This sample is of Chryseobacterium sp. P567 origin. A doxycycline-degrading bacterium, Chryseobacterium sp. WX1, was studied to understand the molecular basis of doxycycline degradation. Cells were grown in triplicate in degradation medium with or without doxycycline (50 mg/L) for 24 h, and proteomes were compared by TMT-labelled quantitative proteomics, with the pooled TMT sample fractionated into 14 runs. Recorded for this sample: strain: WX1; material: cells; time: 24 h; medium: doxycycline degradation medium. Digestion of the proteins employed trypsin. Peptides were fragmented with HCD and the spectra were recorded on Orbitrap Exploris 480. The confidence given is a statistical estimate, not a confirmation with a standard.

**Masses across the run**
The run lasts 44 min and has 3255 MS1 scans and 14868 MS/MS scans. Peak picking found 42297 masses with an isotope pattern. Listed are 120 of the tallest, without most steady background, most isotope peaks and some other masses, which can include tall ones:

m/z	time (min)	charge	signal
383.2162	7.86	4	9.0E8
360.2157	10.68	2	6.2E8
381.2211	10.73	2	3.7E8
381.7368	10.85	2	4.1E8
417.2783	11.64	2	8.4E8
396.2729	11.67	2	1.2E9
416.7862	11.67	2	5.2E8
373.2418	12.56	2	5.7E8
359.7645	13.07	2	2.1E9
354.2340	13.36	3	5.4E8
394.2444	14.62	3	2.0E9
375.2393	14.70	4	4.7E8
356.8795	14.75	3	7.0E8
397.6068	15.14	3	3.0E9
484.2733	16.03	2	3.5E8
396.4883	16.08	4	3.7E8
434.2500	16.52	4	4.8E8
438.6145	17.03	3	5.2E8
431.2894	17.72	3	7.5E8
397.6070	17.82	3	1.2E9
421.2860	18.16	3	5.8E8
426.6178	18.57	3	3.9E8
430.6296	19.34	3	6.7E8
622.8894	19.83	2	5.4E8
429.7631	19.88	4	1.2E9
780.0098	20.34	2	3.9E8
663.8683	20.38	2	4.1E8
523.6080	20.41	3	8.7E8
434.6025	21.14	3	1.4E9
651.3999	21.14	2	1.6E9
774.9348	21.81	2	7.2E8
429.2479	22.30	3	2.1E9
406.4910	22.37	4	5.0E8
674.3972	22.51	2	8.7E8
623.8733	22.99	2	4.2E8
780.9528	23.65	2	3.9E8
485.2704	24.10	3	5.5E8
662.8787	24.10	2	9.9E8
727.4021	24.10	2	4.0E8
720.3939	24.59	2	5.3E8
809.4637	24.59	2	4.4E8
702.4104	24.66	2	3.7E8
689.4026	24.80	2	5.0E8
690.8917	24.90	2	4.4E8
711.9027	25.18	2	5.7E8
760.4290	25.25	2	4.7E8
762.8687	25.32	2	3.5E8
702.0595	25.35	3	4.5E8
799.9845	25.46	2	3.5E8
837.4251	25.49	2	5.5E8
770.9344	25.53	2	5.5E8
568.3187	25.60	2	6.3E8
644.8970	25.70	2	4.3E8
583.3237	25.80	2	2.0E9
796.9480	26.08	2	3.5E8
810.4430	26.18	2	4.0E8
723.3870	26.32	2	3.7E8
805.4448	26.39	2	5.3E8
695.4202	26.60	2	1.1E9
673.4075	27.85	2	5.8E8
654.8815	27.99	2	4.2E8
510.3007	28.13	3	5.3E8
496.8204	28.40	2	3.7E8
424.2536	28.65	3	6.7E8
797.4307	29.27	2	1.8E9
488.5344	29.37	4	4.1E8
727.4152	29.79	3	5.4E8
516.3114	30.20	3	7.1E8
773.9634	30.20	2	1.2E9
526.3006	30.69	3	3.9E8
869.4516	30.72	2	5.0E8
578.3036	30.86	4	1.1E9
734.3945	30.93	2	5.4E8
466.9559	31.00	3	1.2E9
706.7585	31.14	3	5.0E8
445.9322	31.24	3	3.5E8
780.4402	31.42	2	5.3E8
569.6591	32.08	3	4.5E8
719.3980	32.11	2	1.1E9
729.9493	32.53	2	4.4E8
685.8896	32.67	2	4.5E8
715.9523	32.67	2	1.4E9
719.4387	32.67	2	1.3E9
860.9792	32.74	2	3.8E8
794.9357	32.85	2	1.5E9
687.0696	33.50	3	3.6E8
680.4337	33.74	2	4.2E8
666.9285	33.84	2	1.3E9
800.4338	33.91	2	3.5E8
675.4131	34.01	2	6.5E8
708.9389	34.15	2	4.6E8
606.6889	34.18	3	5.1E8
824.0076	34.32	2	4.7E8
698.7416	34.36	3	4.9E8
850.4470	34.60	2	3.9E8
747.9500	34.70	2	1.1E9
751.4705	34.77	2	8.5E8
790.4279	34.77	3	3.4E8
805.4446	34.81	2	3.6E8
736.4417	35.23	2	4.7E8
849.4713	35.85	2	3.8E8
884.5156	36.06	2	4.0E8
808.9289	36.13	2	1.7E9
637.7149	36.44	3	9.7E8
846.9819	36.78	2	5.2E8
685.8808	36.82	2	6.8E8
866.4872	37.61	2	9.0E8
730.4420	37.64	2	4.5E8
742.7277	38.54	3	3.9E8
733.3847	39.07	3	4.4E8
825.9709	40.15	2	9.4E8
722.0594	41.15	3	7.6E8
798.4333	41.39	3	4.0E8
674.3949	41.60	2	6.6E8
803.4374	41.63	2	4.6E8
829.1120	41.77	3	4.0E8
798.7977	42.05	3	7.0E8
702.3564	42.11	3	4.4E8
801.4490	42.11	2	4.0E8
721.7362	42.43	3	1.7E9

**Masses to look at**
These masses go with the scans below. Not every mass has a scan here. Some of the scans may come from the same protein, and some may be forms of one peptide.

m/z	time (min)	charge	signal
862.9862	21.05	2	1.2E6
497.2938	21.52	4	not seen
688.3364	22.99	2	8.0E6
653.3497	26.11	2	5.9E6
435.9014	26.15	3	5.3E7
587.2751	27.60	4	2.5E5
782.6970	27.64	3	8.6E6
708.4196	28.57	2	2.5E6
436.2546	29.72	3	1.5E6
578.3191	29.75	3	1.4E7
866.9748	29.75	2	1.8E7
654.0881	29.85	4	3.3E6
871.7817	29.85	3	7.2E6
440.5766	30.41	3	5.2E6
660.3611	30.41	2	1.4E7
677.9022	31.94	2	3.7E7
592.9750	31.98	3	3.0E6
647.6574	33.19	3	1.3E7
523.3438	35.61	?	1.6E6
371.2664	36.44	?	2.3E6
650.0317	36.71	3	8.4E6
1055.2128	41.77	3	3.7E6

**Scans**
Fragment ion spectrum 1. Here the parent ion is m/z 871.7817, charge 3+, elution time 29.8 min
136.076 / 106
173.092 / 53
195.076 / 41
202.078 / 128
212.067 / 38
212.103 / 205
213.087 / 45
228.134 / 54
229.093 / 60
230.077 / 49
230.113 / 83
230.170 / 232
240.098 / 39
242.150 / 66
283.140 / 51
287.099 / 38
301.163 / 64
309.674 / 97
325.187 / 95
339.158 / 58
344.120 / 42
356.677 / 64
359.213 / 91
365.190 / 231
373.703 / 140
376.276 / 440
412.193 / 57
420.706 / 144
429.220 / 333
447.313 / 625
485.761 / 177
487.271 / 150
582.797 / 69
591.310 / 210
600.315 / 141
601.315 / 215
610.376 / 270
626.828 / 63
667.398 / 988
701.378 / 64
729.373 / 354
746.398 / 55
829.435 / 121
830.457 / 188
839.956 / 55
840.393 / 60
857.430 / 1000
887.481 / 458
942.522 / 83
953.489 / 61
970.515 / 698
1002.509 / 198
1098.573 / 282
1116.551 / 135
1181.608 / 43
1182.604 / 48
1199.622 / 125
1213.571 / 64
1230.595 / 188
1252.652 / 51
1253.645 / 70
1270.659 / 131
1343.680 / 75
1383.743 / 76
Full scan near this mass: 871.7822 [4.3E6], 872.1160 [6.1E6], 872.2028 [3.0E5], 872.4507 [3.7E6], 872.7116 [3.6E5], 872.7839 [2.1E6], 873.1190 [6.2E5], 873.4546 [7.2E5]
Call: [+229.1629]-EQNQQIQTALNNDGYGYAK[+229.1629] - firm
Peaks accounted for: 857.43: b5 | 667.40: y4 | 970.52: b6 | 447.31: y2 | 887.48: y6 | 376.28: y1 | 729.37: b4 | 1098.57: b7 | 610.38: y3 | 230.17: whole tag | 601.32: b3 | 212.10: internal-QT-H2O | 1002.51: y7 | 830.46: y5 | 1230.60: y9 | 487.27: b2 | 1116.55: y8 | 1270.66: b9 | 1199.62: b8 | 829.44: a5 | 136.08: imm Y | 359.21: b1 | 230.11: internal-QT | 942.52: a6 | 1383.74: b10 | 1343.68: y10 | 1253.65: b9-H2O iso1 | 242.15: internal-QI | 701.38: a4 | 1213.57: y9-NH3 | 953.49: b6-NH3 | 229.09: internal-NN | 228.13: internal-LN | 173.09: internal-TA | 1252.65: b9-H2O | 230.08: internal-ND | 1182.60: b8-NH3 | 1181.61: b8-H2O | 344.12: internal-NND | 287.10: internal-NDG

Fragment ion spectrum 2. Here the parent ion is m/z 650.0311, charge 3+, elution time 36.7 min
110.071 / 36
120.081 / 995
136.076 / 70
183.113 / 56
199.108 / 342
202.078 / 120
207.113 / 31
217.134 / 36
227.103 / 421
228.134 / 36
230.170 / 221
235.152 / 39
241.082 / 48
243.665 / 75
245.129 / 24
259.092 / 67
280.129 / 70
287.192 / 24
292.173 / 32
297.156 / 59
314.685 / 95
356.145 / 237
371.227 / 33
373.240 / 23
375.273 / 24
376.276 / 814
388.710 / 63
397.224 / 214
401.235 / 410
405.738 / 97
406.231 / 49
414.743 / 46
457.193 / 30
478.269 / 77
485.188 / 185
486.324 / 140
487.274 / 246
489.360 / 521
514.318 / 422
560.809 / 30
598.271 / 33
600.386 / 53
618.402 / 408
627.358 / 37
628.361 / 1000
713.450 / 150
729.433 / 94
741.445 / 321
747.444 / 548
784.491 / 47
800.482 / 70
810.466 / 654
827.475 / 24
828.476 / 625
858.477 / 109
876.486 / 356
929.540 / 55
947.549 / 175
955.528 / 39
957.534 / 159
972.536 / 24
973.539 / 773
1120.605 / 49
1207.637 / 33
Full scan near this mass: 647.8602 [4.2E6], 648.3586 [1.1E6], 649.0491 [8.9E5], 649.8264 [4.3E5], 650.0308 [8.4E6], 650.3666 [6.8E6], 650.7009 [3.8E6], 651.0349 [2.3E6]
Call: [+229.1629]-GNINISFPEEEIK[+229.1629] - firm
Peaks accounted for: 628.36: b4 | 120.08: imm F | 376.28: y1 | 973.54: y6 | 810.47: b6-H2O | 828.48: b6 | 747.44: y4 | 489.36: y2 | 514.32: b3 | 227.10: internal-PE | 401.24: b2 | 618.40: y3 | 876.49: y5 | 199.11: internal-PE-CO | 741.45: b5 | 487.27: y6++ | 356.15: internal-PEE | 230.17: whole tag | 485.19: internal-PEEE | 957.53: b7-H2O | 713.45: a5 | 486.32: a3 | 858.48: y5-H2O | 729.43: y4-H2O | 478.27: y6-H2O++ | 800.48: a6 | 259.09: internal-EE | 600.39: y3-H2O | 1120.61: y7 | 241.08: internal-EE-H2O | 955.53: y6-H2O | 228.13: internal-NI | 217.13: internal-FP-CO | 1207.64: y8 | 598.27: internal-PEEEI | 560.81: y7++ | 245.13: internal-FP | 287.19: b1 | 373.24: a2

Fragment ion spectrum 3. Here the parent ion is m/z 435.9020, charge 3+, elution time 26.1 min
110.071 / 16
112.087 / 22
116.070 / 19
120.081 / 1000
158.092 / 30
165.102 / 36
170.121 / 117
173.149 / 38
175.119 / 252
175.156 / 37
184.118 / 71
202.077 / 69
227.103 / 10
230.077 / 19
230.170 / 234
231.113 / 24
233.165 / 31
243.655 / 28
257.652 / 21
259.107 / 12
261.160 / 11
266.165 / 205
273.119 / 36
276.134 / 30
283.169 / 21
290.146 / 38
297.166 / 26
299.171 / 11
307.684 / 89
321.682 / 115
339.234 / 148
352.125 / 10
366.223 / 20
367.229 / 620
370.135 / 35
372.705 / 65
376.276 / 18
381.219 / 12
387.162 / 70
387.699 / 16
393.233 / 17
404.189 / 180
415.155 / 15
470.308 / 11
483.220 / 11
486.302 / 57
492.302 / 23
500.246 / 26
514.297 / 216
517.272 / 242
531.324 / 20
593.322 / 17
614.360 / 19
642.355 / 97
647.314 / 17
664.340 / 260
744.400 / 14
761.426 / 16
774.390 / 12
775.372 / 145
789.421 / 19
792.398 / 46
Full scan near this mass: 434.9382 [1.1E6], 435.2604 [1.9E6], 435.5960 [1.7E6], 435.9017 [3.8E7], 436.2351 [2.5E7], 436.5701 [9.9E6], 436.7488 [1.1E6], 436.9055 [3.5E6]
Call: [+229.1629]-HFQFLNDR - firm
Peaks accounted for: 120.08: imm F | 367.23: b1 | 664.34: y5 | 175.12: y1 | 517.27: y4 | 230.17: whole tag | 514.30: b2 | 404.19: y3 | 339.23: a1 | 775.37: y6-NH3 | 321.68: b3++ | 642.36: b3 | 184.12: b1++ | 387.16: y3-NH3 | 486.30: a2 | 792.40: y6 | 290.15: y2 | 273.12: y2-NH3 | 233.17: internal-FL-CO | 158.09: y1-NH3 | 276.13: internal-FQ | 500.25: y4-NH3 | 112.09: imm R-NH3 | 257.65: b2++ | 789.42: b4 | 230.08: internal-ND | 614.36: a3 | 647.31: y5-NH3 | 110.07: imm H | 387.70: y6-H2O++ | 761.43: a4 | 774.39: y6-H2O | 261.16: internal-FL

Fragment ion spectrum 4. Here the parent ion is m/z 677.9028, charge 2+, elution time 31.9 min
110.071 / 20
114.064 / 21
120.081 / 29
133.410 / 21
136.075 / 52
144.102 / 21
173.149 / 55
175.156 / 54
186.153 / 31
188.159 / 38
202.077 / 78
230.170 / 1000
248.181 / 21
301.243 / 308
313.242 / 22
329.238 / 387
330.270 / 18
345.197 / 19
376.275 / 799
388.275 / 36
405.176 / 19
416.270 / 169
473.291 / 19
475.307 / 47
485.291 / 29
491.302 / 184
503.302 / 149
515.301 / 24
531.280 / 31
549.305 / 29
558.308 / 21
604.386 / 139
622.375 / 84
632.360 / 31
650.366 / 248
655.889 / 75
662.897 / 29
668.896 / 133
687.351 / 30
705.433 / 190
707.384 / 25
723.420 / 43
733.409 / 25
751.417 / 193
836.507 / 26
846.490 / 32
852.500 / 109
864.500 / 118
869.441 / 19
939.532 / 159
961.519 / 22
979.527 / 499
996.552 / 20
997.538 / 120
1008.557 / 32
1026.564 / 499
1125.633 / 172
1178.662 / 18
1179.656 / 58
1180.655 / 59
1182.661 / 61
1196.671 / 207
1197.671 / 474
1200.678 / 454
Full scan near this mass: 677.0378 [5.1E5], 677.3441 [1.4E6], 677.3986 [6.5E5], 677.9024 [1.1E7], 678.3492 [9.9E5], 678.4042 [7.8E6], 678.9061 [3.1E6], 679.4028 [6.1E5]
Call: [+229.1629]-VSSFTLDK[+229.1629] - firm
Peaks accounted for: 230.17: whole tag | 376.28: y1 | 979.53: b7 | 1026.56: y7 | 329.24: b1 | 301.24: a1 | 650.37: b4 | 751.42: b5 | 705.43: y4 | 491.30: y2 | 416.27: b2 | 939.53: y6 | 503.30: b3 | 604.39: y3 | 668.90: precursor-H2O++ | 864.50: b6 | 852.50: y5 | 622.38: a4 | 475.31: a3 | 723.42: a5 | 388.28: a2 | 846.49: b6-H2O | 1008.56: y7-H2O | 632.36: b4-H2O | 485.29: b3-H2O | 120.08: imm F | 836.51: a6 | 733.41: b5-H2O | 961.52: b7-H2O | 473.29: y2-H2O

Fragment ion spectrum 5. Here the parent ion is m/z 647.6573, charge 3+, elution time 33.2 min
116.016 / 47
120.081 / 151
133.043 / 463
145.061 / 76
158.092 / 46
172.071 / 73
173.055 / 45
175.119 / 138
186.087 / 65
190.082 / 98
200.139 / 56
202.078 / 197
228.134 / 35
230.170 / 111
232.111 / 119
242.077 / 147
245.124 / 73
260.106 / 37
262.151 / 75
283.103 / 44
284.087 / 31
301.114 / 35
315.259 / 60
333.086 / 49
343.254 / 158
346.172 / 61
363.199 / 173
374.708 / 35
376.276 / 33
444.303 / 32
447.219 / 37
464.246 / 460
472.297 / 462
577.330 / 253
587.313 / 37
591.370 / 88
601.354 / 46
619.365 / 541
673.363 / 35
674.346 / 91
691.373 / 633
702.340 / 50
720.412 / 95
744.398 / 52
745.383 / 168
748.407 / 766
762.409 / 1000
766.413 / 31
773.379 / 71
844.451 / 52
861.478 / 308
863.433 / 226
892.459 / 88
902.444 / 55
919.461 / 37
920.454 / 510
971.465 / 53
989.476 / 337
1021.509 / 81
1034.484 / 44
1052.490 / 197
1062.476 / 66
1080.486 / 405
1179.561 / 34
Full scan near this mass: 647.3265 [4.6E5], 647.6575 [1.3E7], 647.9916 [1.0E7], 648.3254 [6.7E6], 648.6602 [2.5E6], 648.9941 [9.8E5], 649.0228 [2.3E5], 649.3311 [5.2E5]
Call: [+229.1629]-IEFEN[+0.9840]GC[+57.0215]VANLTTSR - firm
Peaks accounted for: 762.41: y7 | 748.41: b4 | 691.37: y6 | 619.37: b3 | 920.45: b6 | 133.04: imm C(cam) | 472.30: b2 | 464.25: y4 | 1080.49: b7 | 861.48: y8 | 577.33: y5 | 863.43: b5 | 1052.49: a7 | 363.20: y3 | 745.38: y7-NH3 | 343.25: b1 | 120.08: imm F | 175.12: y1 | 232.11: internal-C[+57.0215]V-CO | 230.17: whole tag | 720.41: a4 | 674.35: y6-NH3 | 591.37: a3 | 892.46: a6 | 1021.51: y9 | 145.06: internal-N[+0.9840]G-CO | 262.15: y2 | 245.12: y2-NH3 | 1062.48: b7-H2O | 186.09: internal-AN | 346.17: y3-NH3 | 315.26: a1 | 200.14: internal-NL-CO | 902.44: b6-H2O | 744.40: y7-H2O | 844.45: y8-NH3 | 333.09: internal-N[+0.9840]GC[+57.0215] | 158.09: y1-NH3 | 601.35: b3-H2O | 173.06: internal-N[+0.9840]G | 260.11: internal-C[+57.0215]V | 447.22: y4-NH3 | 228.13: internal-NL | 673.36: y6-H2O | 1179.56: b8 | 444.30: a2

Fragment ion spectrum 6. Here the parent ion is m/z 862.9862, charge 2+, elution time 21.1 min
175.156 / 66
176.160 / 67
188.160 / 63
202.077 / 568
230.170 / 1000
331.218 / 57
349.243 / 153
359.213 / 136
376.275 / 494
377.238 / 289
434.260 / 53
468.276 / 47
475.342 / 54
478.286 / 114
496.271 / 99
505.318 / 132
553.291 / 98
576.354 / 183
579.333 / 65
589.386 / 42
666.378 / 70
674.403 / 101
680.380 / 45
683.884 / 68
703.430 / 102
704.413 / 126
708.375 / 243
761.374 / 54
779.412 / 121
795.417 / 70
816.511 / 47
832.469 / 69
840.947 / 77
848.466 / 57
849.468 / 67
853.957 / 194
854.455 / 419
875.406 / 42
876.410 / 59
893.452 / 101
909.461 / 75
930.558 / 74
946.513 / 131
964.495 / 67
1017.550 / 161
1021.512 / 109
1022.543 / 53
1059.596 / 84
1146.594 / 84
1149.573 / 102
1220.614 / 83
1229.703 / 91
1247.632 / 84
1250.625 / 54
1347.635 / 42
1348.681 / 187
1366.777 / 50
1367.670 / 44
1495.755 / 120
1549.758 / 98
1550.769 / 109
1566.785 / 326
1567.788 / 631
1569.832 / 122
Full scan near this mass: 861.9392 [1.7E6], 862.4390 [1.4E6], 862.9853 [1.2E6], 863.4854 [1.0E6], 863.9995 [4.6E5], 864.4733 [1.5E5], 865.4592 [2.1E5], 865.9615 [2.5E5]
Call: [+229.1629]-EHGIENINNVK[+229.1629] - firm
Peaks accounted for: 230.17: whole tag | 376.28: y1 | 359.21: b1 | 703.43: y4 | 496.27: b2 | 553.29: b3 | 1229.70: y9 | 1059.60: y7 | 909.46: b6 | 930.56: y6 | 666.38: b4 | 795.42: b5 | 683.88: y10++ | 331.22: a1 | 475.34: y2 | 1250.63: b9 | 1022.54: b7 | 816.51: y5 | 468.28: a2 | 589.39: y3

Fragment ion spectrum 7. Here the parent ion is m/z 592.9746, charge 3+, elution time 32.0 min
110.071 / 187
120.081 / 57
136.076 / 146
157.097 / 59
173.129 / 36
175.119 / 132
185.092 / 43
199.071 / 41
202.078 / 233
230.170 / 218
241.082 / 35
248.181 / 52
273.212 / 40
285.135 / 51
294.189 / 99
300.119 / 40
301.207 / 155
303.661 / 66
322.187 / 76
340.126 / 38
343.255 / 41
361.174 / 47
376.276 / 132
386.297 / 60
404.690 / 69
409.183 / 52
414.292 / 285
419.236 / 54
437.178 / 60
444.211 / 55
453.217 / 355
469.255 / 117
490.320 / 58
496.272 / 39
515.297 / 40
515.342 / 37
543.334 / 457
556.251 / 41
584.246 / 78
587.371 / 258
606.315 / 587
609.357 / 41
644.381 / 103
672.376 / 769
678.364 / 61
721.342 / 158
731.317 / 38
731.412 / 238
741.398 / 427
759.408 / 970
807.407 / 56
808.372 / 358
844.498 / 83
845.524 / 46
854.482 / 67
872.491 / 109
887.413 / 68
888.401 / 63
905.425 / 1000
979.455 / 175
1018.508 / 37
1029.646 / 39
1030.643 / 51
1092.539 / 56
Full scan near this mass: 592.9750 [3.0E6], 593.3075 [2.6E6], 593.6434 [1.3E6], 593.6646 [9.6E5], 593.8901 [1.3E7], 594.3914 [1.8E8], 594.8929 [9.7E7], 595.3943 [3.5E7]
Call: [+229.1629]-AIEESLPSDHFFR - firm
Peaks accounted for: 905.43: y7 | 759.41: b5 | 672.38: b4 | 606.32: y4 | 543.33: b3 | 741.40: b5-H2O | 808.37: y6 | 453.22: y7++ | 414.29: b2 | 731.41: a5 | 230.17: whole tag | 110.07: imm H | 721.34: y5 | 301.21: b1 | 175.12: y1 | 469.26: y3 | 872.49: b6 | 644.38: a4 | 844.50: a6 | 584.25: internal-PSDHF | 322.19: y2 | 404.69: y6++ | 887.41: y7-H2O | 854.48: b6-H2O | 303.66: y4++ | 888.40: y7-NH3 | 437.18: internal-PSDH | 386.30: a2 | 157.10: internal-PS-CO | 120.08: imm F | 444.21: y7-H2O++ | 285.14: internal-HF | 361.17: y5++ | 185.09: internal-PS | 273.21: a1 | 300.12: internal-PSD | 340.13: internal-SDH | 731.32: internal-PSDHFF | 515.34: a3 | 1018.51: y8

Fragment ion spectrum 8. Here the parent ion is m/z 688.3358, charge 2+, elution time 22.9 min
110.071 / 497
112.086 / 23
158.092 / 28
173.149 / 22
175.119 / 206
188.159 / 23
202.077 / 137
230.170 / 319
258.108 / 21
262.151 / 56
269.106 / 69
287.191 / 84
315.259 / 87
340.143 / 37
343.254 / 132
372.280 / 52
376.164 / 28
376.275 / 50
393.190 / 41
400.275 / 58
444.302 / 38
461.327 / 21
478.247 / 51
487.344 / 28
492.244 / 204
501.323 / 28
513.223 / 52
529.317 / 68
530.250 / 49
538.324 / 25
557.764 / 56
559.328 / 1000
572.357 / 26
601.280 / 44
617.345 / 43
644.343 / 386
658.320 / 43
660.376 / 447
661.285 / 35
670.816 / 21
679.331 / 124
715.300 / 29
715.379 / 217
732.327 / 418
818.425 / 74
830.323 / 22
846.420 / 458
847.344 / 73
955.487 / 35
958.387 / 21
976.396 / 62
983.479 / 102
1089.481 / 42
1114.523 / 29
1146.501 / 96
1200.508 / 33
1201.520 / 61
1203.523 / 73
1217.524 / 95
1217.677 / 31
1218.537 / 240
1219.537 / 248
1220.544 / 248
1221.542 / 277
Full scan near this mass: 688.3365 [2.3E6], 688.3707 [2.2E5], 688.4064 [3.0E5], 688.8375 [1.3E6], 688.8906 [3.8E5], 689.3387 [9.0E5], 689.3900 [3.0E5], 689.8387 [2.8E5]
Call: [+229.1629]-GLEDAMHMSR - firm
Peaks accounted for: 110.07: imm H | 846.42: b6 | 732.33: y6 | 644.34: b4 | 230.17: whole tag | 715.38: b5 | 175.12: y1 | 492.24: b7++ | 679.33: precursor-H2O++ | 983.48: b7 | 287.19: b1 | 818.43: a6 | 269.11: internal-MH | 529.32: b3 | 976.40: y8 | 400.28: b2 | 262.15: y2 | 557.76: b8++ | 372.28: a2 | 513.22: y4-NH3 | 530.25: y4 | 601.28: b9++ | 1089.48: y9 | 393.19: y3 | 340.14: internal-AMH | 661.29: y5 | 955.49: a7 | 715.30: y6-NH3 | 1114.52: b8 | 376.16: y3-NH3 | 158.09: y1-NH3 | 501.32: a3 | 112.09: imm R-NH3 | 830.32: y7-NH3 | 958.39: y8-H2O

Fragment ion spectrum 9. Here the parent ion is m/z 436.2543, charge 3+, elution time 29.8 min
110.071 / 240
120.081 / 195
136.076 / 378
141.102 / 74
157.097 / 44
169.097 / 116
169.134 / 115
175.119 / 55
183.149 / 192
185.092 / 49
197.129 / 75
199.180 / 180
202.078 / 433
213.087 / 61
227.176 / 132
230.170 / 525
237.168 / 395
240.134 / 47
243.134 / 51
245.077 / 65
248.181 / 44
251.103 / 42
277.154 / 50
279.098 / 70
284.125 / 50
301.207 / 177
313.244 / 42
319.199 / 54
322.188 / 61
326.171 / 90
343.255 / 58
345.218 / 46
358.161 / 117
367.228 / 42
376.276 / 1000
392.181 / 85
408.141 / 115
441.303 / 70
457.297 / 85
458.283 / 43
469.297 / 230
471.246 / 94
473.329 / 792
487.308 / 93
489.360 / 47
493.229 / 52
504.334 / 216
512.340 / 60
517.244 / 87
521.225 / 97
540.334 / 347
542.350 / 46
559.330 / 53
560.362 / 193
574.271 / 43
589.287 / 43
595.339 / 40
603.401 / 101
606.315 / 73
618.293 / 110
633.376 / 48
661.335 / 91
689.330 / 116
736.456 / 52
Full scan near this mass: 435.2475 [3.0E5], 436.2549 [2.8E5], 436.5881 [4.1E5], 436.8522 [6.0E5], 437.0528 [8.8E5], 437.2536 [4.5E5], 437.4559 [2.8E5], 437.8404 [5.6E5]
Call: LLEDYISPK[+229.1629] - firm
Peaks accounted for: 376.28: y1 | 473.33: y2 | 230.17: whole tag | 237.17: y2++ | 136.08: imm Y | 560.36: y3 | 199.18: a2 | 227.18: b2 | 358.16: internal-LED | 408.14: internal-EDY | 521.23: internal-LEDY | 471.25: b4 | 392.18: internal-DYI | 542.35: y3-H2O

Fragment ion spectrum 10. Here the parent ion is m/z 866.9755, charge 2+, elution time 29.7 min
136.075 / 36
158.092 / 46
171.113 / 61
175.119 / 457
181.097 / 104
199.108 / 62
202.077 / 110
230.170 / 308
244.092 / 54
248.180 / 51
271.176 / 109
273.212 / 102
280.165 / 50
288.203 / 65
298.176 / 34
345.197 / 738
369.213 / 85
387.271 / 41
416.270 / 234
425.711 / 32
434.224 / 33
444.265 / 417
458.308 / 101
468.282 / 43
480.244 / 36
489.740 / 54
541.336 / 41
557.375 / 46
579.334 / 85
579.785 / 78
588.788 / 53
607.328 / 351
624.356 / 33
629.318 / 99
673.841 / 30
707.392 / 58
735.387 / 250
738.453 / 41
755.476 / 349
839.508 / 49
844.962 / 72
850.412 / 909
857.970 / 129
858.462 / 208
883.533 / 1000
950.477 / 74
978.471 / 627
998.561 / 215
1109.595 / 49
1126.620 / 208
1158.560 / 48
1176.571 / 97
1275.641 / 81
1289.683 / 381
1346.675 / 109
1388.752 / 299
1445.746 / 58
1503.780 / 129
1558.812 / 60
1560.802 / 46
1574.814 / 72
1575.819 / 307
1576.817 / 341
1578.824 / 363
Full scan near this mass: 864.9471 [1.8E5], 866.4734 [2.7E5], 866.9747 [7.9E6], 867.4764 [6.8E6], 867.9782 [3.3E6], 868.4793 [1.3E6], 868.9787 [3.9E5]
Call: [+229.1629]-DVYQDQPTVAVLR - firm
Peaks accounted for: 883.53: y8 | 850.41: b5 | 345.20: b1 | 978.47: b6 | 175.12: y1 | 444.27: b2 | 1289.68: y11 | 607.33: b3 | 755.48: y7 | 230.17: whole tag | 1388.75: y12 | 735.39: b4 | 416.27: a2 | 998.56: y9 | 858.46: precursor-NH3++ | 1126.62: y10 | 857.97: precursor-H2O++ | 1346.68: b10 | 271.18: y2-NH3 | 181.10: internal-PT-H2O | 458.31: y4 | 1176.57: b8 | 369.21: internal-PTVA | 579.33: a3 | 1275.64: b9 | 950.48: a6 | 288.20: y2 | 199.11: internal-PT | 171.11: internal-VA | 707.39: a4 | 1445.75: b11 | 244.09: internal-QD | 280.17: internal-PTV-H2O | 1109.60: y10-NH3 | 1158.56: b8-H2O | 158.09: y1-NH3 | 557.38: y5 | 468.28: internal-PTVAV | 738.45: y7-NH3 | 387.27: y3 | 136.08: imm Y | 298.18: internal-PTV

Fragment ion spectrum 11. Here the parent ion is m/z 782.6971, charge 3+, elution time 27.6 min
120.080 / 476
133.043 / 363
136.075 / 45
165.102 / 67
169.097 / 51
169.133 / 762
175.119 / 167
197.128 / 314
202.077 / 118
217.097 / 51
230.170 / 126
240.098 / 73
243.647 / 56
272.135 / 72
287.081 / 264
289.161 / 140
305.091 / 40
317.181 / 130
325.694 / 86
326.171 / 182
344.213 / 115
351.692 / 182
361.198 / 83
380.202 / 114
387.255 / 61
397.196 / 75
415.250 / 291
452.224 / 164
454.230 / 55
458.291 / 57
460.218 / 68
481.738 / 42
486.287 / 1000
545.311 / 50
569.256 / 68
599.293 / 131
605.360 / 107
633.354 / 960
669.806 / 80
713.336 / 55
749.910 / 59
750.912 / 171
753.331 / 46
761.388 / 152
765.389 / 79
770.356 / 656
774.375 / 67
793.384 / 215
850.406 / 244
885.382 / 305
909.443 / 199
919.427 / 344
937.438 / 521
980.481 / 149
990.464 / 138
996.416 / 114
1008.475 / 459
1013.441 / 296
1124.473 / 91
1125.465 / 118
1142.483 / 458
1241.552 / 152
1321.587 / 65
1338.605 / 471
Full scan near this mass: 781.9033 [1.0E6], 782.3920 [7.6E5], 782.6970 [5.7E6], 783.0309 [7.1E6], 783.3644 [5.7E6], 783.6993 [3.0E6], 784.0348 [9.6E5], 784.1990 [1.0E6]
Call: [+229.1629]-NAAFC[+57.0215]GSAPVEQN[+0.9840]GNFYNR - firm
Peaks accounted for: 486.29: b3 | 633.35: b4 | 169.13: internal-PV-CO | 770.36: y6 | 937.44: b7 | 120.08: imm F | 1338.61: y11 | 1008.48: b8 | 1142.48: y9 | 133.04: imm C(cam) | 919.43: b7-H2O | 197.13: internal-PV | 885.38: y7 | 1013.44: y8 | 415.25: b2 | 287.08: internal-C[+57.0215]GS-H2O | 850.41: b6 | 793.38: b5 | 909.44: a7 | 326.17: internal-PVE | 175.12: y1 | 452.22: y3 | 1241.55: y10 | 980.48: a8 | 289.16: y2 | 990.46: b8-H2O | 599.29: y4 | 230.17: whole tag | 1125.47: y9-NH3 | 344.21: b1 | 996.42: y8-NH3 | 605.36: a4 | 1124.47: y9-H2O | 669.81: y11++ | 765.39: a5 | 272.14: y2-NH3 | 569.26: internal-PVEQN[+0.9840] | 1321.59: y11-NH3 | 387.26: a2 | 458.29: a3 | 454.23: internal-PVEQ | 713.34: y5 | 169.10: internal-AP | 753.33: y6-NH3 | 136.08: imm Y | 305.09: internal-C[+57.0215]GS

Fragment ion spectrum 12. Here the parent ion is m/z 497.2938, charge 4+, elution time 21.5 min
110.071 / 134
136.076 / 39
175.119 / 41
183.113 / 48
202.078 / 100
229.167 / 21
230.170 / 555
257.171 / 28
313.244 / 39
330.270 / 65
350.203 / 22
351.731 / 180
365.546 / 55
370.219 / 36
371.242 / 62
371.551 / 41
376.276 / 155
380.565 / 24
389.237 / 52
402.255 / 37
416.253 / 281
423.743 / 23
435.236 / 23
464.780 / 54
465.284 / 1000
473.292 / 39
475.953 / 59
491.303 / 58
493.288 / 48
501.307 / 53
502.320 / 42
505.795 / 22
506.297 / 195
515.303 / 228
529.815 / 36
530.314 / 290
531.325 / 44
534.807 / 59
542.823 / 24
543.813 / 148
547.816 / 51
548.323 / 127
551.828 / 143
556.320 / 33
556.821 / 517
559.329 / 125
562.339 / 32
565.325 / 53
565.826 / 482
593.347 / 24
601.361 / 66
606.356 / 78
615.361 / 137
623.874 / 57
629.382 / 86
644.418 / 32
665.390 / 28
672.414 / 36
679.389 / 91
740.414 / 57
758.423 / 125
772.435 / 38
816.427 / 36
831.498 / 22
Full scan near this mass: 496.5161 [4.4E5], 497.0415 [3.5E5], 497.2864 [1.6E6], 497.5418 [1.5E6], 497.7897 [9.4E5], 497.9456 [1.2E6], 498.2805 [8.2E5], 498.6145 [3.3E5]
Call: not identified

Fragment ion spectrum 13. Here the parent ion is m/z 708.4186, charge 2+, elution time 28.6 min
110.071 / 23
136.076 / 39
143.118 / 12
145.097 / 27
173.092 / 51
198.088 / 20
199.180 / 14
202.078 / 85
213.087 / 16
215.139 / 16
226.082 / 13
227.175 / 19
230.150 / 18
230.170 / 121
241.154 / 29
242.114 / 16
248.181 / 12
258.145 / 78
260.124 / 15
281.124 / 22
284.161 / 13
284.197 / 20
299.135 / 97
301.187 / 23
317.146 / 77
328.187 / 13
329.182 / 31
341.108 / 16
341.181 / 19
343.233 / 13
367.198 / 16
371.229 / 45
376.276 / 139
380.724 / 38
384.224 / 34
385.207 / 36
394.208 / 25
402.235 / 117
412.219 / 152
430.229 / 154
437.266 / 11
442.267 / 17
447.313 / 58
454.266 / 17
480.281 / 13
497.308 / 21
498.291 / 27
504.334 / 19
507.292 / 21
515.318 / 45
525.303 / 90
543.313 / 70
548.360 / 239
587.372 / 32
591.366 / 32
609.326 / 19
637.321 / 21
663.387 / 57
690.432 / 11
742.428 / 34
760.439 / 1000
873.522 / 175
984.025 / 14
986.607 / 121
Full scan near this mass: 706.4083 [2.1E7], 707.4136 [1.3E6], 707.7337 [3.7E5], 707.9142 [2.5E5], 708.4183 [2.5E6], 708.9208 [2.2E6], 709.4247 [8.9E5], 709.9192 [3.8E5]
Call: TASGIIIPDTAK[+229.1629] - firm
Peaks accounted for: 760.44: y5 | 548.36: y3 | 873.52: y6 | 430.23: b5 | 412.22: b5-H2O | 376.28: y1 | 230.17: whole tag | 986.61: y7 | 402.24: a5 | 299.14: b4-H2O | 525.30: b6-H2O | 258.15: internal-SGI | 317.15: b4 | 543.31: b6 | 447.31: y2 | 663.39: y4 | 173.09: b2 | 371.23: internal-SGII | 515.32: a6 | 742.43: y5-H2O | 329.18: internal-ASGI | 145.10: a2 | 284.20: internal-GII | 227.18: internal-II | 213.09: internal-PD | 242.11: b3-H2O | 260.12: b3 | 199.18: internal-II-CO | 437.27: y6++

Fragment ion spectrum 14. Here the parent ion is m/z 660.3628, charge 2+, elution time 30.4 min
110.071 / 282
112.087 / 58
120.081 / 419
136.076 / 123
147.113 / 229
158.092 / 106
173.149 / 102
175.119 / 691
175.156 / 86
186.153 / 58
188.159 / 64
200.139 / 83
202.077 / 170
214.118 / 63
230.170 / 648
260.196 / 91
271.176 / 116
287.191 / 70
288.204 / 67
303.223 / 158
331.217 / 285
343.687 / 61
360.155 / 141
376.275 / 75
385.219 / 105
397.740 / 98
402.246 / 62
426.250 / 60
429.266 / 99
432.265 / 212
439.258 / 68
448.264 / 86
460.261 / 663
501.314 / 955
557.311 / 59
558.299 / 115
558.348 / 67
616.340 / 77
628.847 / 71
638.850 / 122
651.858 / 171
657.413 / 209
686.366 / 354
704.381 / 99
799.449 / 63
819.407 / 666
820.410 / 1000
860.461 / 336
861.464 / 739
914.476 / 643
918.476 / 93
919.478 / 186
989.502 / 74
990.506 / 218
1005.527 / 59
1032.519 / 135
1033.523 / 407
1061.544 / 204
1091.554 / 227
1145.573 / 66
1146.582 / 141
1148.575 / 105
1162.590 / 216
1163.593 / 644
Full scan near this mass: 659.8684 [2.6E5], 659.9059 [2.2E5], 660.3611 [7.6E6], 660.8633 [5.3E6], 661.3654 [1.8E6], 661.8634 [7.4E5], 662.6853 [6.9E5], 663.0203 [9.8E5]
Call: [+229.1629]-TEPFDVNIR - firm
Peaks accounted for: 501.31: y4 | 175.12: y1 | 819.41: b5 | 460.26: b2 | 230.17: whole tag | 120.08: imm F | 686.37: b4-H2O | 860.46: y7 | 331.22: b1 | 432.27: a2 | 303.22: a1 | 360.16: internal-PFD | 1032.52: b7 | 271.18: y2-NH3 | 158.09: y1-NH3 | 385.22: y3-NH3 | 704.38: b4 | 918.48: b6 | 616.34: y5 | 989.50: y8 | 288.20: y2 | 214.12: internal-VN | 402.25: y3 | 557.31: b3 | 112.09: imm R-NH3

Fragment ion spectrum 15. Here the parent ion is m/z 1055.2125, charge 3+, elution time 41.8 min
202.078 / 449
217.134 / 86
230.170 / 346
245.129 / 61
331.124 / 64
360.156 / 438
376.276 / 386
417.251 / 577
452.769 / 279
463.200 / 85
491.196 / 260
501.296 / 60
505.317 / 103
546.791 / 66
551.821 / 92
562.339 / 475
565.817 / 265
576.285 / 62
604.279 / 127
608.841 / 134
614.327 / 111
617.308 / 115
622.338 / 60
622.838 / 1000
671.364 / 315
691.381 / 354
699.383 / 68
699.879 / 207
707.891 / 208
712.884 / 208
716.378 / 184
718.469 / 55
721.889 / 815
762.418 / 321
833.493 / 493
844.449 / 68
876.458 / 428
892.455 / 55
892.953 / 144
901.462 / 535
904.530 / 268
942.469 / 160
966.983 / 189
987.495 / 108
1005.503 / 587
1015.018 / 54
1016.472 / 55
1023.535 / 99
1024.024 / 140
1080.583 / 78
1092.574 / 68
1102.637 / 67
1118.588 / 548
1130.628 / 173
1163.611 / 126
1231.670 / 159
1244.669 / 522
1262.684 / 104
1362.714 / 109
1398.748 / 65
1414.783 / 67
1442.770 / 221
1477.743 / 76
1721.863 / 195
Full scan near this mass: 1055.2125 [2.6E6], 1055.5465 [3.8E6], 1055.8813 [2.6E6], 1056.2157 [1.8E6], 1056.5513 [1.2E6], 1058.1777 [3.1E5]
Call: [+229.1629]-MK[+229.1629]DAPENPTPFDMIIENAEGEK[+229.1629] - firm
Peaks accounted for: 622.84: b7++ | 721.89: b9++ | 1005.50: y7 | 417.25: b3++ | 1118.59: y8 | 901.46: b12++ | 1244.67: b7 | 833.49: b3 | 562.34: y3 | 360.16: internal-PFD | 876.46: y6 | 376.28: y1 | 691.38: y4 | 230.17: whole tag | 762.42: y5 | 671.36: b8++ | 452.77: b4++ | 904.53: b4 | 565.82: b6++ | 491.20: internal-PFDM | 1442.77: b9 | 712.88: b9-H2O++ | 1721.86: y13 | 966.98: b13++ | 1130.63: b6 | 1231.67: y9 | 892.95: b12-NH3++ | 604.28: internal-PFDMI | 614.33: b7-NH3++ | 1362.71: y10 | 987.50: y7-H2O | 505.32: y2 | 217.13: internal-PF-CO | 1477.74: y11 | 1102.64: a6 | 1414.78: a9 | 245.13: internal-PF | 501.30: b5++ | 892.46: b12-H2O++ | 718.47: b2 | 1015.02: b14-NH3++

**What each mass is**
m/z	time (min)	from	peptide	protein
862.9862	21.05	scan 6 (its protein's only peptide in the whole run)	[+229.1629]-EHGIENINNVK[+229.1629]	DUF421 domain-containing protein (A0A411DIE9) (rests on one peptide)
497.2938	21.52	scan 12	unlabelled	-
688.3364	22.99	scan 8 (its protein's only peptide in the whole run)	[+229.1629]-GLEDAMHMSR	Phosphohistidine phosphatase (A0A411DPG1) (rests on one peptide)
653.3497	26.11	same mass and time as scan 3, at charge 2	[+229.1629]-HFQFLNDR	Nitrilase family protein (A0A411DPA3)
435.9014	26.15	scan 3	[+229.1629]-HFQFLNDR	Nitrilase family protein (A0A411DPA3)
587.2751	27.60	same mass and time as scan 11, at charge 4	[+229.1629]-NAAFC[+57.0215]GSAPVEQN[+0.9840]GNFYNR	Nitrilase family protein (A0A411DPA3)
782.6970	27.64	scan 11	[+229.1629]-NAAFC[+57.0215]GSAPVEQN[+0.9840]GNFYNR	Nitrilase family protein (A0A411DPA3)
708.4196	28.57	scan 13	TASGIIIPDTAK[+229.1629]	groES
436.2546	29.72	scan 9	LLEDYISPK[+229.1629]	Cupin-like domain-containing protein (A0A411DS56)
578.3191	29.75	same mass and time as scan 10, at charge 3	[+229.1629]-DVYQDQPTVAVLR	Protein BatD (A0A411DIY3)
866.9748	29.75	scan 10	[+229.1629]-DVYQDQPTVAVLR	Protein BatD (A0A411DIY3)
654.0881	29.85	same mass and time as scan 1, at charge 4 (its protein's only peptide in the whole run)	[+229.1629]-EQNQQIQTALNNDGYGYAK[+229.1629]	TonB-dependent receptor (A0A411DS12) (rests on one peptide)
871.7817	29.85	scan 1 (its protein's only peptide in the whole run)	[+229.1629]-EQNQQIQTALNNDGYGYAK[+229.1629]	TonB-dependent receptor (A0A411DS12) (rests on one peptide)
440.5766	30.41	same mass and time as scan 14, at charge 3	[+229.1629]-TEPFDVNIR	Protein BatD (A0A411DIY3)
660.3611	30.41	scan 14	[+229.1629]-TEPFDVNIR	Protein BatD (A0A411DIY3)
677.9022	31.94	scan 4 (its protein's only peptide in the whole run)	[+229.1629]-VSSFTLDK[+229.1629]	DUF2797 domain-containing protein (A0A411DSE4) (rests on one peptide)
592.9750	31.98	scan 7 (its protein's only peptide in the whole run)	[+229.1629]-AIEESLPSDHFFR	Response regulator transcription factor (A0A411DRU7) (rests on one peptide)
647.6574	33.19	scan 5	[+229.1629]-IEFEN[+0.9840]GC[+57.0215]VANLTTSR	Gfo/Idh/MocA family oxidoreductase (A0A411DMG7)
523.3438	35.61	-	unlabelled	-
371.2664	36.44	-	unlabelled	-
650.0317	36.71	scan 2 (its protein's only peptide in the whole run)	[+229.1629]-GNINISFPEEEIK[+229.1629]	ccoG (rests on one peptide)
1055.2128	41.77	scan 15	[+229.1629]-MK[+229.1629]DAPENPTPFDMIIENAEGEK[+229.1629]	Gfo/Idh/MocA family oxidoreductase (A0A411DMG7)

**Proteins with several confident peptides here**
- Scans 3 and 11: 2 peptides of Nitrilase family protein (EU348_13695, A0A411DPA3, Chryseobacterium indologenes). These scans cover residues 70-88 and 236-243 of its 250 residues.
- Scans 5 and 15: 2 peptides of Gfo/Idh/MocA family oxidoreductase (EU348_10305, A0A411DMG7, Chryseobacterium indologenes). These scans cover residues 198-212 and 244-265 of its 320 residues.
- Scans 10 and 14: 2 peptides of Protein BatD (EU348_03840, A0A411DIY3, Chryseobacterium indologenes). These scans cover residues 119-127 and 153-165 of its 579 residues.